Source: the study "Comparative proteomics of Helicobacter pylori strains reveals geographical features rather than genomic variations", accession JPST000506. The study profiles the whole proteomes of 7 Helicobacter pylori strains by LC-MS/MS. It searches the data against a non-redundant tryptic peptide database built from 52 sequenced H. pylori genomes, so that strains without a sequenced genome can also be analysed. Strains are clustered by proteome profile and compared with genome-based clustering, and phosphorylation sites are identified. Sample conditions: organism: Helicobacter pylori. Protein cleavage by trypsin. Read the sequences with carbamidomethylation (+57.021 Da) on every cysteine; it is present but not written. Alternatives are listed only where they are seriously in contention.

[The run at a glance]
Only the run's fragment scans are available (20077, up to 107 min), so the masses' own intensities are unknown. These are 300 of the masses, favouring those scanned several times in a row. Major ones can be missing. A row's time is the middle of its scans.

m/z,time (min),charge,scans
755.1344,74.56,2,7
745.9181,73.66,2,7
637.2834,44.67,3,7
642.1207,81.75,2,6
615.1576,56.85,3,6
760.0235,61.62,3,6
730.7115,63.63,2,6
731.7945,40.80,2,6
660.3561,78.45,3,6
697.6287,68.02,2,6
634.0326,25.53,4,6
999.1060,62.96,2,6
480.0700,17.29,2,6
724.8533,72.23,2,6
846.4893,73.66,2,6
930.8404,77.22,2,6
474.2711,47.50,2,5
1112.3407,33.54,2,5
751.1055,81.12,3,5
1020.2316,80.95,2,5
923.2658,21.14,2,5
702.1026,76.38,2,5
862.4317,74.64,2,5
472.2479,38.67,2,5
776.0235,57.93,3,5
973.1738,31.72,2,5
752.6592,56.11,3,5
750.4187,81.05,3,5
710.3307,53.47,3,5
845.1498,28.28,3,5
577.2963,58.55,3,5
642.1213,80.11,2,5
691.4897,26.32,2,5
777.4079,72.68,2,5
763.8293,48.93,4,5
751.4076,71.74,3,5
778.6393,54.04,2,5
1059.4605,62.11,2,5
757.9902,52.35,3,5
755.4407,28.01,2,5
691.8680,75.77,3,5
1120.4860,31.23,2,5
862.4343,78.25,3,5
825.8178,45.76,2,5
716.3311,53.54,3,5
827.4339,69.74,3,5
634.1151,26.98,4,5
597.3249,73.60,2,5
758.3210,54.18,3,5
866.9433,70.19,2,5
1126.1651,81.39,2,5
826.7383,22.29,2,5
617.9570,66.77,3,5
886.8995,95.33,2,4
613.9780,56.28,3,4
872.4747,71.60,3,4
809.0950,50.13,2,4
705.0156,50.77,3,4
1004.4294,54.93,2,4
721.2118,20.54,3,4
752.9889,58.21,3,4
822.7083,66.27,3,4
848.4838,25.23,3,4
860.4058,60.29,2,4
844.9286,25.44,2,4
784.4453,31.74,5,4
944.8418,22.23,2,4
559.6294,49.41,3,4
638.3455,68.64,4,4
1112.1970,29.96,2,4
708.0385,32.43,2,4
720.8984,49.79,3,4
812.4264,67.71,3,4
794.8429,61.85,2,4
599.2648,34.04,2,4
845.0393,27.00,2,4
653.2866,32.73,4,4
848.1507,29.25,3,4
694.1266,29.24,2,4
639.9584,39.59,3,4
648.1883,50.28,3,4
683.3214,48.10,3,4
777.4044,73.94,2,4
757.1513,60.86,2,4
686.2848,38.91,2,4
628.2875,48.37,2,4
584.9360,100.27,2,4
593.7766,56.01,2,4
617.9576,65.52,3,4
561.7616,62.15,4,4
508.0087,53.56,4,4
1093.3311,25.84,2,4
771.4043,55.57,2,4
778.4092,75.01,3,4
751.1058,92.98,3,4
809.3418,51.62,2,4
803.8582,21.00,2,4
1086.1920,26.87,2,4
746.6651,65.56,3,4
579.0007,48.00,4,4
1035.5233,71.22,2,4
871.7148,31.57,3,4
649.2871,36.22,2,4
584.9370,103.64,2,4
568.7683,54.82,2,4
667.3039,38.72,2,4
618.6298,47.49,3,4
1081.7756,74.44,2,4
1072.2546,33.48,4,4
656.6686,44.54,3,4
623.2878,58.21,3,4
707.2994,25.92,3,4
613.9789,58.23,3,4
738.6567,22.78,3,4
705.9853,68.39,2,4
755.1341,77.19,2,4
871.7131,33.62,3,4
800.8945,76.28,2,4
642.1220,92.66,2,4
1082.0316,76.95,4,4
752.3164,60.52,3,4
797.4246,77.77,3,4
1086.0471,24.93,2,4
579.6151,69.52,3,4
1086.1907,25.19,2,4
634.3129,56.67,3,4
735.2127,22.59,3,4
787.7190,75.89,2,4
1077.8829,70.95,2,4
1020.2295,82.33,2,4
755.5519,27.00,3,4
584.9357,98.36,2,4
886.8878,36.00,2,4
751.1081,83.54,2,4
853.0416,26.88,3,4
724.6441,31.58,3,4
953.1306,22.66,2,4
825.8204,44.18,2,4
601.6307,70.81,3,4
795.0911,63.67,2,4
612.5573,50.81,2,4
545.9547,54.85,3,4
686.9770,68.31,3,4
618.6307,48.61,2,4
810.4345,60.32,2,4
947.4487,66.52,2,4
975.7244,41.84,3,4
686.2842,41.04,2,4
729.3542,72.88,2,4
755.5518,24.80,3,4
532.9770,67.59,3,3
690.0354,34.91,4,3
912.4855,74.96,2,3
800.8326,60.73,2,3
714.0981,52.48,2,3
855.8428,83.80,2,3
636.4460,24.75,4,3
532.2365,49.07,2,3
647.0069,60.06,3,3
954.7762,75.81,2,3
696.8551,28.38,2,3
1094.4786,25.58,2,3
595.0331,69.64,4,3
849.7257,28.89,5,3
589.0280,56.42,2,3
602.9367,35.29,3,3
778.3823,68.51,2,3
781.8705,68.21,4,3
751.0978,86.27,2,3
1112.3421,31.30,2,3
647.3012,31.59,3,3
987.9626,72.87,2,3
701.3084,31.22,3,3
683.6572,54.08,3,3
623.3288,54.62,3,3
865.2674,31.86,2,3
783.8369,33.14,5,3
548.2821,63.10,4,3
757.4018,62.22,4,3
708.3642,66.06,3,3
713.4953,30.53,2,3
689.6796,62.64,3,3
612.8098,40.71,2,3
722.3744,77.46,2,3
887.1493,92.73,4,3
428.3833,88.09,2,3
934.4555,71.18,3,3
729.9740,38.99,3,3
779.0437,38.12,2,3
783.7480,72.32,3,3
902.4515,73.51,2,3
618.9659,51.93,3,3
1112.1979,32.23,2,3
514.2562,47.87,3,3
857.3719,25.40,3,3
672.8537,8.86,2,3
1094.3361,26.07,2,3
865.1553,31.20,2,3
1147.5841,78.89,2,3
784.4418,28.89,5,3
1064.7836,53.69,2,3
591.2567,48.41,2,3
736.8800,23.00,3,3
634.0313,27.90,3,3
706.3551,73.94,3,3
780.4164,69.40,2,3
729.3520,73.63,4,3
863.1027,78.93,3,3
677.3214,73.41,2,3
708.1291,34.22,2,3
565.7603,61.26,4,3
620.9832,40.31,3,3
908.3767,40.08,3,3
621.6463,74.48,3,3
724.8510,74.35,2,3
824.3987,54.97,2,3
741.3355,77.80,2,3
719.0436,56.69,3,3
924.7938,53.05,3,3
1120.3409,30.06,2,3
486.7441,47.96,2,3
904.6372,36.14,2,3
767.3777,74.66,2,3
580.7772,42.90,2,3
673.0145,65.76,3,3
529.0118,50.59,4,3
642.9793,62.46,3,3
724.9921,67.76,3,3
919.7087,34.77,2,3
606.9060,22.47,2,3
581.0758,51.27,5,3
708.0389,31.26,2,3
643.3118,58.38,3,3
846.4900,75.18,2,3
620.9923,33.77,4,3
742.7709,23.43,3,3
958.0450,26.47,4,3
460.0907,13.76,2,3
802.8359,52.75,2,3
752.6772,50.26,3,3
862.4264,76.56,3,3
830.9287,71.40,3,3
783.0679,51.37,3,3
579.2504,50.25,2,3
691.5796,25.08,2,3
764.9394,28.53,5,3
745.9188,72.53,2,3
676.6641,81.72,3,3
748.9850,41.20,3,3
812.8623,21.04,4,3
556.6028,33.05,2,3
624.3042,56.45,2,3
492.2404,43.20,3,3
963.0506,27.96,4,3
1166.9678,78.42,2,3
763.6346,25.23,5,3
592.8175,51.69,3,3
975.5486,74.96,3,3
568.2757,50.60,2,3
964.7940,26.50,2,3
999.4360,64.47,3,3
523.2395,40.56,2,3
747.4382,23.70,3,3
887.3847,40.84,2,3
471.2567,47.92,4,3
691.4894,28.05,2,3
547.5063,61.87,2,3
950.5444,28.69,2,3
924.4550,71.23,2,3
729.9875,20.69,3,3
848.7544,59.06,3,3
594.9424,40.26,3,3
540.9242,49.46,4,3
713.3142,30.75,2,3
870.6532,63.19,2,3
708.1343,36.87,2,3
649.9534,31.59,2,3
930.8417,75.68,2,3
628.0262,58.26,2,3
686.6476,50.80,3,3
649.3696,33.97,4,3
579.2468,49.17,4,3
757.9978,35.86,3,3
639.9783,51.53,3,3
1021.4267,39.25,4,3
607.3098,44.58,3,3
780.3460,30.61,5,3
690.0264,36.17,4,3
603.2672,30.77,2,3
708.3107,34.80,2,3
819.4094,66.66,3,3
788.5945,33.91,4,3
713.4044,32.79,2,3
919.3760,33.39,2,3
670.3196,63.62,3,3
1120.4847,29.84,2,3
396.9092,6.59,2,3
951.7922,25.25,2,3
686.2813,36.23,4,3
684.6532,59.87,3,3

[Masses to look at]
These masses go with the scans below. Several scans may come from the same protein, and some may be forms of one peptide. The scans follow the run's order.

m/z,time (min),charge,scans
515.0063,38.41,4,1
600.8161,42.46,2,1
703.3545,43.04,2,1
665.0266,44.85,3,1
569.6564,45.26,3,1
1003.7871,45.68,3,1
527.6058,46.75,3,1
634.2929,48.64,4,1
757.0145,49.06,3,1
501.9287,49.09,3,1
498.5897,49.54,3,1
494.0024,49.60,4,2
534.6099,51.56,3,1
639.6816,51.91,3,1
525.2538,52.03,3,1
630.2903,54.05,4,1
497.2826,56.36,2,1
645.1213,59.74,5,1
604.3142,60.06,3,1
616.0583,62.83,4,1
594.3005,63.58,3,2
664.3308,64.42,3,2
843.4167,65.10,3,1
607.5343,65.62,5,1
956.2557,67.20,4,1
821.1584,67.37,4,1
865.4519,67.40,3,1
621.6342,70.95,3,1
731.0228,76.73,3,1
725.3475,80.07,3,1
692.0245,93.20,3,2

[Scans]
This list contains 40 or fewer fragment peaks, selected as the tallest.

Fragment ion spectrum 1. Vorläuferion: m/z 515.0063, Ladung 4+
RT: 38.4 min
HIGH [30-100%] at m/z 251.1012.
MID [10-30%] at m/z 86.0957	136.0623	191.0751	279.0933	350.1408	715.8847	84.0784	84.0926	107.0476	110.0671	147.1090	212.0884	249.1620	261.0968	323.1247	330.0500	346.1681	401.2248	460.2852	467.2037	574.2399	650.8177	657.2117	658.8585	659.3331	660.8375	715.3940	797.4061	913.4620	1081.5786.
Peak annotations: 460.2852 [y4], 715.3940 [y12++], 279.0933 [b2], 350.1408 [b3], 251.1012 [a2], 86.0957 [L/I immonium]
Sequence: DYADYLEQNNKKDELAK
How sure: highly likely

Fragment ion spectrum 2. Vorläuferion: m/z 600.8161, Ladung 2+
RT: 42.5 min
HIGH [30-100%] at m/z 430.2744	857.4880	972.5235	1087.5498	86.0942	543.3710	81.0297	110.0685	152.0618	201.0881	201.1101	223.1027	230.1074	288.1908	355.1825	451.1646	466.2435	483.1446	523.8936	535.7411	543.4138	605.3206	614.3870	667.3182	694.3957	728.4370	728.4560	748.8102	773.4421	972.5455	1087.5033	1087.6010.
Peak annotations: 430.2744 [y4], 543.3710 [y5], 614.3870 [y6], 728.4370 [y7], 857.4880 [y8], 972.5235 [y9], 1087.5498 [y10], 86.0942 [L/I immonium]
Sequence: IDDENALAAIR
How sure: almost certain

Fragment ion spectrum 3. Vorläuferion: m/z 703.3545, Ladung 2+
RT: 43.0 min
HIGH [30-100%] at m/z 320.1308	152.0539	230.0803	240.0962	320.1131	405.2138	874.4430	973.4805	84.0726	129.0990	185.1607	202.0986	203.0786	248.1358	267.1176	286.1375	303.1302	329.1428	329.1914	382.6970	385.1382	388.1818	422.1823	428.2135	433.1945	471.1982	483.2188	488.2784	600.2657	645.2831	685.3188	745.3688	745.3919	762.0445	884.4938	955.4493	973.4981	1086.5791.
Peak annotations: 488.2784 [y4], 745.3919 [y7], 874.4430 [y8], 973.4981 [y9], 1086.5791 [y10]
Sequence: FGDLVEAADNVQK
How sure: highly likely

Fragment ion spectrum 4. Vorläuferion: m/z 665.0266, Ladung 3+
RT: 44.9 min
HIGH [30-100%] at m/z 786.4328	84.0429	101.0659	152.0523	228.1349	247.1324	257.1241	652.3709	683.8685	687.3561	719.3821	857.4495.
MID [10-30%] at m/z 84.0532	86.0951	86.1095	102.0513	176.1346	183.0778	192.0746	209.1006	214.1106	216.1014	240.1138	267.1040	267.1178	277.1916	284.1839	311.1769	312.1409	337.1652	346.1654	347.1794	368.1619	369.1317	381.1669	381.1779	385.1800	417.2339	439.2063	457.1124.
Peak annotations: 687.3561 [y6], 786.4328 [y7], 857.4495 [y8], 683.8685 [y13++], 719.3821 [y14++], 228.1349 [b2], 311.1769 [b3-H2O], 86.0951 [L/I immonium]
Sequence: INTNIAALTSHAVGVQNNR
How sure: highly likely

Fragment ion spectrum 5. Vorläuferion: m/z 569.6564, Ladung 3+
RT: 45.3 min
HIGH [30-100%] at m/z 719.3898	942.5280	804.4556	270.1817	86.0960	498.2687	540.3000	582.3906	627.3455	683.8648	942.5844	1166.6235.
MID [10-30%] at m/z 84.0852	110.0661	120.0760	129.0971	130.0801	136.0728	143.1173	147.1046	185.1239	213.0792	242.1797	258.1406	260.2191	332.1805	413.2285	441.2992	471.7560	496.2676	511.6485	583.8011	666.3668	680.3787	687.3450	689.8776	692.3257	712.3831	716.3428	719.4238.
Peak annotations: 942.5280 [y9], 540.3000 [y10++], 1166.6235 [y11], 583.8011 [y11++], 683.8648 [y13++], 719.3898 [y14++], 804.4556 [y16++], 270.1817 [b3], 258.1406 [y2-NH3], 86.0960 [L/I immonium]
Sequence: VGLALSSHPLASEIGQK
How sure: highly likely

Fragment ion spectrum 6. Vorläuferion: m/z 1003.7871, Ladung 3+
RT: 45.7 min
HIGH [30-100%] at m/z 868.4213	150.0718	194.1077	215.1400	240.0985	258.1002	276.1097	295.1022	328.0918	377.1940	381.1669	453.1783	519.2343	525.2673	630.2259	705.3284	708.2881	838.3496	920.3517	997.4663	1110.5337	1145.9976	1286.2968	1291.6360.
Peak annotations: 519.2343 [y4], 705.3284 [y6], 868.4213 [y7], 997.4663 [y8], 1110.5337 [y9], 215.1400 [a2]
Sequence: ELM(+15.99)QEEIVHADENSEEIEYVSNEEK
How sure: about even

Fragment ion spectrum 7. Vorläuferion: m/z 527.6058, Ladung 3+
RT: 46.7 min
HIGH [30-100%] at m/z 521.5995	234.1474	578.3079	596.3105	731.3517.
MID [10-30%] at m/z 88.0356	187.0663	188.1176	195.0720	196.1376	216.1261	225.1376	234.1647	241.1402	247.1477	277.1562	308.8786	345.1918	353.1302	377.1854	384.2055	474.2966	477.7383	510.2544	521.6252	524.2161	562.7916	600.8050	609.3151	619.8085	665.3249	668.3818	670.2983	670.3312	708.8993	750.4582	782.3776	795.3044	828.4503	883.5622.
Peak annotations: 234.1474 [y2], 510.2544 [y4], 609.3151 [y5], 562.7916 [y9++], 619.8085 [y10++], 670.3312 [y11++], 596.3105 [b5-NH3], 477.7383 [b8-H2O++], 600.8050 [b10-H2O++], 665.3249 [b11-H2O++], 521.5995 [precursor-H2O+++]
Sequence: QLTNRPFDVFESK
How sure: almost certain

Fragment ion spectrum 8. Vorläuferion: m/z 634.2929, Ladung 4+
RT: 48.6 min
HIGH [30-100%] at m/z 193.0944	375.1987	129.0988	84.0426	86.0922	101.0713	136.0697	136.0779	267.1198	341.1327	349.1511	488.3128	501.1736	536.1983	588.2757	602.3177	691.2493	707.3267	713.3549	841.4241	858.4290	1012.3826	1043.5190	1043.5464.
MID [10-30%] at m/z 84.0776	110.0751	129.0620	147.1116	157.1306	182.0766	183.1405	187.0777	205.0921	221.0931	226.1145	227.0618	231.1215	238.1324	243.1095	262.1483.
Peak annotations: 147.1116 [y1], 375.1987 [y3], 602.3177 [y5], 858.4290 [y7], 1043.5190 [y10], 713.3549 [y6-NH3], 841.4241 [y7-NH3], 227.0618 [b2-H2O], 1012.3826 [b9-H2O], 84.0426 [E-H2O immonium], 101.0713 [Q immonium], 136.0779 [Y immonium]
Sequence: EDDGFYM(+15.99)GVGYQIGGAQQNINNK
How sure: about even

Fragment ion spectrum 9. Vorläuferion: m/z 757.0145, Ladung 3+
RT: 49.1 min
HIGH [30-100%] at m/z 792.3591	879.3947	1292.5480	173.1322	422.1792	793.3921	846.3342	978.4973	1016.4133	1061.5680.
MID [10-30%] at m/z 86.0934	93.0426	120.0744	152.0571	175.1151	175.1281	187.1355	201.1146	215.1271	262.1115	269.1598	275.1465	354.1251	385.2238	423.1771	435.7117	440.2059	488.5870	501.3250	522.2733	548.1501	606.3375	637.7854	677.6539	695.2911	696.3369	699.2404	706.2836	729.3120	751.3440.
Peak annotations: 792.3591 [y6], 879.3947 [y7], 440.2059 [y7++], 699.2404 [b6], 846.3342 [b7], 1016.4133 [b9], 751.3440 [precursor-NH3+++], 86.0934 [L/I immonium]
Sequence: NCSHAEFLGFGAVSPNYNER
How sure: highly likely

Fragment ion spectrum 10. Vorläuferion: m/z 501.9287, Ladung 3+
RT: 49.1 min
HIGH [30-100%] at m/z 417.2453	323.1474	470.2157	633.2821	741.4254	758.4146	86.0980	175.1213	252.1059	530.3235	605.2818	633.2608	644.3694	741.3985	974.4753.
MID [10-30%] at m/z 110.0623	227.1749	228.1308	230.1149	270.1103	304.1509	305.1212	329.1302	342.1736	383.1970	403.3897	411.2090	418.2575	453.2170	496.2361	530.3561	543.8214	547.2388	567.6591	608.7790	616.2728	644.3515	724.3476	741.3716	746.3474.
Peak annotations: 175.1213 [y1], 417.2453 [y3], 530.3235 [y4], 644.3694 [y5], 758.4146 [y6], 252.1059 [b2], 323.1474 [b3], 470.2157 [b4], 633.2821 [b5], 746.3474 [b6], 741.3985 [y6-NH3], 605.2818 [a5], 227.1749 [int LI], 86.0980 [L/I immonium]
Sequence: NHAFYLNNLIER
How sure: almost certain

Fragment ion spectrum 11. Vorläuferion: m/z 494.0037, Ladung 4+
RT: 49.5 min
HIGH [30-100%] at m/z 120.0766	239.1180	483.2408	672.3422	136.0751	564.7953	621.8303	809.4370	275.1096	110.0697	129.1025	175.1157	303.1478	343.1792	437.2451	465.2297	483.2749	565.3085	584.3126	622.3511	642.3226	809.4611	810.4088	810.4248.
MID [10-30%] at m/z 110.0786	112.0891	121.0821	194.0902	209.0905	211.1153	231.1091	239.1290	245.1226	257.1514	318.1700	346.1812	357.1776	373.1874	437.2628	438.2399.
Peak annotations: 175.1157 [y1], 437.2451 [y3], 584.3126 [y4], 809.4370 [y6], 483.2749 [y7++], 564.7953 [y8++], 621.8303 [y9++], 672.3422 [y10++], 239.1180 [b2], 483.2408 [b4], 810.4088 [y12-H2O++], 465.2297 [b4-H2O], 357.1776 [b6-H2O++], 211.1153 [a2], 373.1874 [int PQF], 110.0697 [H immonium], 136.0751 [Y immonium]
Sequence: HTPFFTNYRPQFYVR
How sure: almost certain

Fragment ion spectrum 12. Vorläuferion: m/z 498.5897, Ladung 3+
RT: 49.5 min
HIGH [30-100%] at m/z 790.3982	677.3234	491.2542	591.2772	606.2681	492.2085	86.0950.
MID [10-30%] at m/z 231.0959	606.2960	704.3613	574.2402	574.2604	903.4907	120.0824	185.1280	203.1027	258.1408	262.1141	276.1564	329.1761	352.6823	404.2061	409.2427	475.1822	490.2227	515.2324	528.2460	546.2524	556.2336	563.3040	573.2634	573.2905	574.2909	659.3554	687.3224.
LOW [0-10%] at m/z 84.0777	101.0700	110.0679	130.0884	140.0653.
Peak annotations: 276.1564 [y2], 404.2061 [y4], 491.2542 [y5], 606.2681 [y6], 677.3234 [y7], 790.3982 [y8], 903.4907 [y9], 231.0959 [b2], 492.2085 [b4], 591.2772 [b5], 704.3613 [b6], 130.0884 [y1-NH3], 258.1408 [y2-H2O], 329.1761 [y3-H2O], 475.1822 [b4-NH3], 573.2634 [b5-H2O], 574.2604 [b5-NH3], 687.3224 [b6-NH3], 203.1027 [a2], 185.1280 [int LA], 86.0950 [L/I immonium], 120.0824 [F immonium]
Sequence: TEFNVILADSGAEK
How sure: almost certain

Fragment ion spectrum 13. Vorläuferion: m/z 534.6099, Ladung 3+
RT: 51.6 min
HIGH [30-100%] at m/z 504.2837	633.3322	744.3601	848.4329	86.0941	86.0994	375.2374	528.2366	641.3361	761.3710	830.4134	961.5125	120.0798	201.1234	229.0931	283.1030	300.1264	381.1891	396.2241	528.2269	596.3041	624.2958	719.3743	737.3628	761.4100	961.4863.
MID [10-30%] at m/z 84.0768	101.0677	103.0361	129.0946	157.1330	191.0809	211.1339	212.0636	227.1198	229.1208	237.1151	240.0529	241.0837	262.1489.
Peak annotations: 375.2374 [y3], 504.2837 [y4], 633.3322 [y5], 761.3710 [y6], 381.1891 [y6++], 848.4329 [y7], 961.4863 [y8], 229.1208 [b2], 528.2366 [b5], 641.3361 [b6], 744.3601 [y6-NH3], 830.4134 [y7-H2O], 624.2958 [b6-NH3], 201.1234 [a2], 229.0931 [int NN], 86.0941 [L/I immonium]
Sequence: DLNNAILSQEESLR
How sure: almost certain

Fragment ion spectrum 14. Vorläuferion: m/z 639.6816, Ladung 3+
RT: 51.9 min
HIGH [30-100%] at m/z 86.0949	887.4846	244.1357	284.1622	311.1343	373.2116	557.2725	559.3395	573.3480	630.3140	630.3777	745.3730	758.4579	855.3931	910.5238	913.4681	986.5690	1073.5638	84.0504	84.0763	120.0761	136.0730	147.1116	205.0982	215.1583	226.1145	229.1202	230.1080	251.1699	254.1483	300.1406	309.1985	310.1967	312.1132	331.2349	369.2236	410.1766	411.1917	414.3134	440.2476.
Peak annotations: 147.1116 [y1], 331.2349 [y3], 559.3395 [y5], 630.3777 [y6], 887.4846 [y8], 986.5690 [y9], 1073.5638 [y10], 373.2116 [b4], 745.3730 [b8], 284.1622 [b3-H2O], 913.4681 [b10-H2O], 229.1202 [int VE], 86.0949 [L/I immonium]
Sequence: TSIAISDGVSVEQAEVLAK
How sure: almost certain

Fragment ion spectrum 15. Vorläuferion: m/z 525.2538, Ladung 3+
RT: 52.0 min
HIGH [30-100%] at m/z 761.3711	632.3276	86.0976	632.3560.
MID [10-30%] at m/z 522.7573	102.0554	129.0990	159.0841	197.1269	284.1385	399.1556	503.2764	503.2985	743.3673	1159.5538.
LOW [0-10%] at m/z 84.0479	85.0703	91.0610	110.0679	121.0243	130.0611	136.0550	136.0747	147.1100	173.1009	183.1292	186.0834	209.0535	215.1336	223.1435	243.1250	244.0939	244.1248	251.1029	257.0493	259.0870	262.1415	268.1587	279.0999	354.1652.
Peak annotations: 147.1100 [y1], 262.1415 [y2], 503.2764 [y4], 632.3276 [y5], 761.3711 [y6], 522.7573 [y8++], 743.3673 [y6-H2O], 244.0939 [int QD], 284.1385 [int PW], 86.0976 [L/I immonium], 102.0554 [E immonium]
Sequence: ATIEDPWEEIQDK
How sure: almost certain

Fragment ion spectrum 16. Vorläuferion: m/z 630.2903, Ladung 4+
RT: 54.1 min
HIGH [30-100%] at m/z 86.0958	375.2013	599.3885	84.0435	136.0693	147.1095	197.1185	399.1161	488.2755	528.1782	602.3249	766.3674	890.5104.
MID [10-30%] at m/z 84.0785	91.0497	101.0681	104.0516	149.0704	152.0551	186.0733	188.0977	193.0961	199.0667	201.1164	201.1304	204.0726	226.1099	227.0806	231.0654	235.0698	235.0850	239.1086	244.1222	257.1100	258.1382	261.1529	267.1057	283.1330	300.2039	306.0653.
Peak annotations: 261.1529 [y2], 375.2013 [y3], 488.2755 [y4], 602.3249 [y5], 399.1161 [b4-H2O], 84.0435 [E-H2O immonium], 86.0958 [L/I immonium], 104.0516 [M immonium]
Sequence: EDDGFYMGVGYQIGGAQQNINNK
How sure: about even

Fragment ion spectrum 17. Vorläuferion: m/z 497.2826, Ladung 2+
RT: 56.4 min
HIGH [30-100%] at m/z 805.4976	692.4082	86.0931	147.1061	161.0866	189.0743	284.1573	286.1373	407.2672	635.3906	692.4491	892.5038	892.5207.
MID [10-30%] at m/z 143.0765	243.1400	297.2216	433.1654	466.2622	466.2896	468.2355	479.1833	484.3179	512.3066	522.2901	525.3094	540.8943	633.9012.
Peak annotations: 407.2672 [y3], 522.2901 [y4], 635.3906 [y5], 692.4082 [y6], 805.4976 [y7], 892.5207 [y8], 284.1573 [b3-H2O]
Sequence: TSLGLDLFK
How sure: almost certain

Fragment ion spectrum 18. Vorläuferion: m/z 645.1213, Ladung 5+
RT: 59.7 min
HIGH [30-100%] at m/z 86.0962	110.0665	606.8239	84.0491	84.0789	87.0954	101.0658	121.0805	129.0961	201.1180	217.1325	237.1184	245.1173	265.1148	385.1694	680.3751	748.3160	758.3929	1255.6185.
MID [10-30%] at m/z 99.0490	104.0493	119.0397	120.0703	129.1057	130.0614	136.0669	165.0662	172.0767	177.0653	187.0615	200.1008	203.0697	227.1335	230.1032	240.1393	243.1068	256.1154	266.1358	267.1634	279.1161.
Peak annotations: no ion series assigned
Sequence: unknown

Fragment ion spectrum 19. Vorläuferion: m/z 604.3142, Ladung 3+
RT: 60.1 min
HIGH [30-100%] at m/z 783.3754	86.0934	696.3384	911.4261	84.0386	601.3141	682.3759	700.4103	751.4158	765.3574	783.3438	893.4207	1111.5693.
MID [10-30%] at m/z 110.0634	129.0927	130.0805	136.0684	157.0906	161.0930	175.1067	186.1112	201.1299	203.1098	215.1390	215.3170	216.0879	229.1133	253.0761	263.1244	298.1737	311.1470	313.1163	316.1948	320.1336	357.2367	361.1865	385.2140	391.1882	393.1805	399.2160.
Peak annotations: 391.1882 [y3], 696.3384 [y6], 783.3754 [y7], 911.4261 [y8], 311.1470 [y5-H2O++], 765.3574 [y7-H2O], 893.4207 [y8-H2O], 298.1737 [b3-H2O], 682.3759 [b7-H2O], 175.1067 [a2], 215.1390 [int TL], 86.0934 [L/I immonium]
Sequence: TTLVDGLLSQSGTFSER
How sure: highly likely

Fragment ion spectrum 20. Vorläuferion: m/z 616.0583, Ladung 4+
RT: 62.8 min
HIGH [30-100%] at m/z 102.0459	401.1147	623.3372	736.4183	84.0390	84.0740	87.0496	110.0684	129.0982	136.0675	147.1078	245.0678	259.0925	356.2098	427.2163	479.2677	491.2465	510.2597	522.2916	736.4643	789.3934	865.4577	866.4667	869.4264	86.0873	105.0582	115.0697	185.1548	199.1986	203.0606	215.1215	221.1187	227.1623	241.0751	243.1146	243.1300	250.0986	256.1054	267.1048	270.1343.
Peak annotations: 510.2597 [y4], 623.3372 [y5], 736.4183 [y6], 865.4577 [y7], 427.2163 [b4], 522.2916 [b5-H2O], 110.0684 [H immonium], 866.4667 [y7 isotope]
Sequence: DPLTIHVLESCSDEELLEYAK
How sure: highly likely

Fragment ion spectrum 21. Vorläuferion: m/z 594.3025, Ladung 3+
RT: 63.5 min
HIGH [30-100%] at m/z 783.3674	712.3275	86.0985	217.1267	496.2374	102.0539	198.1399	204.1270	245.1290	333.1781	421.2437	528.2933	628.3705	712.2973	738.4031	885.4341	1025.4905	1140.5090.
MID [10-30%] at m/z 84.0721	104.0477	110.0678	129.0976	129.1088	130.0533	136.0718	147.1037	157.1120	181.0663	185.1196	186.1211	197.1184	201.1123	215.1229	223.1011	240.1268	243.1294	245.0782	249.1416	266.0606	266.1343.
Peak annotations: 333.1781 [y3], 496.2374 [y4], 712.3275 [y6], 783.3674 [y7], 1025.4905 [y9], 1140.5090 [y10], 245.1290 [b2], 528.2933 [b5], 885.4341 [b8], 245.0782 [int DE], 86.0985 [L/I immonium], 102.0539 [E immonium]
Sequence: MLSPVIDELASEYEGK
How sure: almost certain

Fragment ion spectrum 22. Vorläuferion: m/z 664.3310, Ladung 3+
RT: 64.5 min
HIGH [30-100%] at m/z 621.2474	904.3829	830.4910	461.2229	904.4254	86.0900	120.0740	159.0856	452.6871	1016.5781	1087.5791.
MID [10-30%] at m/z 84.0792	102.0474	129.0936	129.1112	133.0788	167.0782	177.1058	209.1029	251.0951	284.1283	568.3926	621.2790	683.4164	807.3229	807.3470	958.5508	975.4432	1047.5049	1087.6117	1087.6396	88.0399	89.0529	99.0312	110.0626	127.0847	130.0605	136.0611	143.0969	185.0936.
Peak annotations: 461.2229 [y4], 621.2474 [y5], 807.3229 [y6], 904.3829 [y7], 452.6871 [y7++], 143.0969 [b3++], 568.3926 [b6], 683.4164 [b7], 830.4910 [b8], 1087.5791 [b10], 88.0399 [D immonium]
Sequence: KGVALVDFWAPWCGPCK
How sure: almost certain

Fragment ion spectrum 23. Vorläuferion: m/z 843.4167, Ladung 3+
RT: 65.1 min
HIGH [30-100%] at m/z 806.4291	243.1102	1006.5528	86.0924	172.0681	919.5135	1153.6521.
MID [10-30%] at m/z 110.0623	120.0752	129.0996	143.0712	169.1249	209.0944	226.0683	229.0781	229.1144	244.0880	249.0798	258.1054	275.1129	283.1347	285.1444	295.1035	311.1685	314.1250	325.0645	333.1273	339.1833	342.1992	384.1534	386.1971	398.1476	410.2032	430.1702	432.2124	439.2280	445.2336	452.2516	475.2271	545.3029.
Peak annotations: 432.2124 [y3], 545.3029 [y4], 806.4291 [y6], 919.5135 [y7], 1006.5528 [y8], 243.1102 [b3], 452.2516 [b5-NH3]
Sequence: NGALISM(+15.99)ENGEATAFSLFNIQER
How sure: about even

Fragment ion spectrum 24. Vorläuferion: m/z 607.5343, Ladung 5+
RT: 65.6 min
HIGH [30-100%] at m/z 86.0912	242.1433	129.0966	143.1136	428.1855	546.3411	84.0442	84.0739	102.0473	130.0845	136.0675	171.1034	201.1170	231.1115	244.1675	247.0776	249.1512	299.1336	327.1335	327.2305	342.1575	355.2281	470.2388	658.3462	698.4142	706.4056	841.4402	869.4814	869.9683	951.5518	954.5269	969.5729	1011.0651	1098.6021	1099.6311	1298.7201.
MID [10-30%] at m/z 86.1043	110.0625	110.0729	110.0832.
Peak annotations: 470.2388 [y4], 1098.6021 [y10], 1298.7201 [y12], 706.4056 [y13++], 869.4814 [y15++], 954.5269 [y17++], 1011.0651 [y18++], 130.0845 [y1-NH3], 951.5518 [y9-H2O], 84.0442 [E-H2O immonium], 110.0729 [H immonium]
Sequence: AVAIPSQDMVLGLYYLSLEKSGVKGEHK with an M+1 precursor
How sure: highly likely

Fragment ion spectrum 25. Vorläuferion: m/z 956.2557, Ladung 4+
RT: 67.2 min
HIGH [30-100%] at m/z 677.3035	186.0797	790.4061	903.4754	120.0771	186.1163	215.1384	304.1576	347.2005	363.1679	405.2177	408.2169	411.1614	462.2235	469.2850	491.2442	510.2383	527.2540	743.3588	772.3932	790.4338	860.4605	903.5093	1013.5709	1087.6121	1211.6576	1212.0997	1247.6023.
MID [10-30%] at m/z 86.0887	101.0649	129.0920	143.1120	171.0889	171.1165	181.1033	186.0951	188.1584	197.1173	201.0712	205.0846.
Against scan 12, the neutral mass is about 2328.25 Da heavier. Recurring here: scan 12's y5, y8 and y9.
Peak annotations: 491.2442 [y5], 677.3035 [y7], 790.4061 [y8], 903.4754 [y9], 1212.0997 [y24++], 1247.6023 [y25++], 860.4605 [b9], 772.3932 [y8-H2O], 743.3588 [b8-H2O], 1211.6576 [b14-H2O]
Sequence: FGVSATPTVVAGAAVAGGAAAESEEKTEFNVILADSGAEK
How sure: about even

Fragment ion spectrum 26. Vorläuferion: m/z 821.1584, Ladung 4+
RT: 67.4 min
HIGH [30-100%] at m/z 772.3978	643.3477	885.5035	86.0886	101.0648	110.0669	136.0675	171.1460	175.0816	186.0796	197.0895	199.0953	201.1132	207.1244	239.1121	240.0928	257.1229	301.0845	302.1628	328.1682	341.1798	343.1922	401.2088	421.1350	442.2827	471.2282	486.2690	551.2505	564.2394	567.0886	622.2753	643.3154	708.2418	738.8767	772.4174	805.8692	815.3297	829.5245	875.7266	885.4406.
Peak annotations: 643.3477 [y5], 772.3978 [y6], 401.2088 [b4], 171.1460 [a2]
Sequence: VVSDDCGTHKGIEITDIAVGSELIEPLEER
How sure: about even

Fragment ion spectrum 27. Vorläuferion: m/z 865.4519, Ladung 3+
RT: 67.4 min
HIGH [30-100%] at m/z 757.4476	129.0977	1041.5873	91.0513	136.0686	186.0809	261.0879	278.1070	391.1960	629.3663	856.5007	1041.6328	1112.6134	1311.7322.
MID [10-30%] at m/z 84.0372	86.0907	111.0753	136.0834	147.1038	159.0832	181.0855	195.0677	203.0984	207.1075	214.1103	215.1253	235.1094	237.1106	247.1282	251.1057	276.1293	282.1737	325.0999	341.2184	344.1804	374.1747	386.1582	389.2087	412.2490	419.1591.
Peak annotations: 629.3663 [y5], 856.5007 [y7], 1041.5873 [y9], 1112.6134 [y10], 1311.7322 [y12], 391.1960 [b3], 261.0879 [b2-NH3], 374.1747 [b3-NH3], 341.2184 [int NIL]
Sequence: YNILAQSGSFAMAQANAVQQNVLR
How sure: highly likely

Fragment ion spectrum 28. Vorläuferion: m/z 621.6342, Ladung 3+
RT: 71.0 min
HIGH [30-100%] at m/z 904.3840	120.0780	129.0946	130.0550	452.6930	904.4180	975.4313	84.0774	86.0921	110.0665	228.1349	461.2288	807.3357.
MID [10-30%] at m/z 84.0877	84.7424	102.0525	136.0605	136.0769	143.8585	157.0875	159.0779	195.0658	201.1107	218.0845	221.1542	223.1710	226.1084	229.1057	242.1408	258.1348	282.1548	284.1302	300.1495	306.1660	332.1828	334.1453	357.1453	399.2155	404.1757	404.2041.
Compared with scan 22, this peptide measures about 128.09 Da lighter. The peaks in common include scan 22's y4, y6, y7 and y7++.
Peak annotations: 404.2041 [y3], 461.2288 [y4], 807.3357 [y6], 404.1757 [y6++], 904.3840 [y7], 452.6930 [y7++], 975.4313 [y8], 228.1349 [b3], 120.0780 [F immonium]
Sequence: GVALVDFWAPWCGPCK
How sure: highly likely

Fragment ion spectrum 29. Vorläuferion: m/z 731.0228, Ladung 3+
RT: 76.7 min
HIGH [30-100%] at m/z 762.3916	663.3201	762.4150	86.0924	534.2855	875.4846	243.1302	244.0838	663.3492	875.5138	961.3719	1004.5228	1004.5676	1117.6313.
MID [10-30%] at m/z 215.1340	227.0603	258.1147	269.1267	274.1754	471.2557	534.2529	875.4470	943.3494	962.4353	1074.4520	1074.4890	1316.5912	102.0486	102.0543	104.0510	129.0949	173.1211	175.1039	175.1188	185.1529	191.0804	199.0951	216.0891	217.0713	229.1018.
Peak annotations: 175.1188 [y1], 534.2855 [y4], 663.3201 [y5], 762.3916 [y6], 875.4846 [y7], 1004.5228 [y8], 961.3719 [b8], 1074.4520 [b9], 1316.5912 [b11], 943.3494 [b8-H2O]
Sequence: QDMVDDQELLELVEMEVR
How sure: highly likely

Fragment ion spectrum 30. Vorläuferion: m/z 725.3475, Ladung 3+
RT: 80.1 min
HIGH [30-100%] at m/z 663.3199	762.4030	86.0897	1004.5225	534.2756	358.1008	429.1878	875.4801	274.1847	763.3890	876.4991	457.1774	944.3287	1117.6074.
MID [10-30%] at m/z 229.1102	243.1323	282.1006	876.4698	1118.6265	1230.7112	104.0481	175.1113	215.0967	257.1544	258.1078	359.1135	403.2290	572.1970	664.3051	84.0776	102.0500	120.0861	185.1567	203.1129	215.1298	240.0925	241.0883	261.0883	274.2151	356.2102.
Compared with scan 29, the neutral mass is about 17.03 Da lighter. The peaks in common include that scan's y4, y5, y7 and y8. Moved by the same mass: scan 29's b8 to 944.3287.
Peak annotations: 274.1847 [y2], 403.2290 [y3], 534.2756 [y4], 663.3199 [y5], 875.4801 [y7], 1004.5225 [y8], 1117.6074 [y9], 358.1008 [b3], 457.1774 [b4], 572.1970 [b5], 944.3287 [b8], 258.1078 [int QE]
Sequence: (-17.03)-QDMVDDQELLELVEMEVR
How sure: almost certain

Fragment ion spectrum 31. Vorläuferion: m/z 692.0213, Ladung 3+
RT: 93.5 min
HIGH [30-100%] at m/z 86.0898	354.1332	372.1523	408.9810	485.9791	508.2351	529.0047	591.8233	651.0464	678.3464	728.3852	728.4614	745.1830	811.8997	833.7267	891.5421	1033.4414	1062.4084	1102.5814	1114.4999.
Peak annotations: no ion series assigned
Sequence: unassigned

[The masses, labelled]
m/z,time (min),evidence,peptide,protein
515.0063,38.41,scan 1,DYADYLEQNNKKDELAK,hbpA
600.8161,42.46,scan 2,IDDENALAAIR,rpoBC
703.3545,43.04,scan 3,FGDLVEAADNVQK,glnA
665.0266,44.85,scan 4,INTNIAALTSHAVGVQNNR,flaB
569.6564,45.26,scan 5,VGLALSSHPLASEIGQK,a variant or close relative of Glutathione hydrolase proenzyme (A0A238GXH4)
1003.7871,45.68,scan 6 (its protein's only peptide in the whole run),ELM(+15.99)QEEIVHADENSEEIEYVSNEEK (uncertain),"a variant or close relative of rpsB, if the peptide is right (rests on one peptide)"
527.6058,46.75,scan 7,QLTNRPFDVFESK,rpsA
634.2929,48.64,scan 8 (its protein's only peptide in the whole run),EDDGFYM(+15.99)GVGYQIGGAQQNINNK (uncertain),"Outer membrane protein (A0AB74KMB0), if the peptide is right (rests on one peptide)"
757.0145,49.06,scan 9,NCSHAEFLGFGAVSPNYNER,nuoI
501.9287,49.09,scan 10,NHAFYLNNLIER,M3 family oligoendopeptidase (A0A7K1NZH6)
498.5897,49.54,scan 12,TEFNVILADSGAEK,rplL
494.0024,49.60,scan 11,HTPFFTNYRPQFYVR,tuf
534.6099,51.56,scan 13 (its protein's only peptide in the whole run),DLNNAILSQEESLR,Tetratricopeptide repeat protein (A0A1V3A381) (rests on one peptide)
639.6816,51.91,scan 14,TSIAISDGVSVEQAEVLAK,a variant or close relative of rpoBC
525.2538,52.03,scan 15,ATIEDPWEEIQDK,rpsA
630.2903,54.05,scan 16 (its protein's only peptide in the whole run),EDDGFYMGVGYQIGGAQQNINNK (uncertain),"Outer membrane protein (A0AB74KMB0), if the peptide is right (rests on one peptide)"
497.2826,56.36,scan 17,TSLGLDLFK,nuoI
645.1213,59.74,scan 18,unlabelled,-
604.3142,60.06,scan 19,TTLVDGLLSQSGTFSER,bipA
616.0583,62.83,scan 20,DPLTIHVLESCSDEELLEYAK,a variant or close relative of rpoBC
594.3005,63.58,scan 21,MLSPVIDELASEYEGK,trxA
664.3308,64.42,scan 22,KGVALVDFWAPWCGPCK,trxA
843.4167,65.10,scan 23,NGALISM(+15.99)ENGEATAFSLFNIQER (uncertain),"bipA, if the peptide is right"
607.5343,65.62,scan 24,AVAIPSQDMVLGLYYLSLEKSGVKGEHK with an M+1 precursor,rpoBC
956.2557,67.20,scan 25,FGVSATPTVVAGAAVAGGAAAESEEKTEFNVILADSGAEK (uncertain),"rplL, if the peptide is right"
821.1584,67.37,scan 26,VVSDDCGTHKGIEITDIAVGSELIEPLEER (uncertain),"a variant or close relative of rpoBC, if the peptide is right"
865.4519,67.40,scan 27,YNILAQSGSFAMAQANAVQQNVLR,flaB
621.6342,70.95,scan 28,GVALVDFWAPWCGPCK,trxA
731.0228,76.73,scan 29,QDMVDDQELLELVEMEVR,tuf
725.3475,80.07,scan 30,(-17.03)-QDMVDDQELLELVEMEVR,tuf
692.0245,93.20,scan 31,unlabelled,-

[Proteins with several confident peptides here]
- Scans 2, 14, 20 and 24: 4 peptides of Bifunctional DNA-directed RNA polymerase subunit beta-beta' (rpoBC, O25806) or of its close relatives. Scan 26 may belong here too.
- Scans 4 and 27: 2 peptides of Flagellin B (flaB, Q9ZMV8). These scans cover residues 5-23 and 488-511 of its 514 residues.
- Scans 7 and 15: 2 peptides of Small ribosomal subunit protein bS1 (rpsA, P56008). These scans cover residues 273-285 and 360-372 of its 556 residues.
- Scans 9 and 17: 2 peptides of NADH-quinone oxidoreductase subunit I (nuoI, O25858). These scans cover residues 28-36 and 167-186 of its 220 residues.
- Scans 11, 29 and 30: 2 peptides of Elongation factor Tu (tuf, P56003). These scans cover residues 138-155 and 325-339 of its 399 residues.
- Scans 21, 22 and 28: 3 peptides of Thioredoxin (trxA, P66928). These scans cover residues 18-50 of its 106 residues.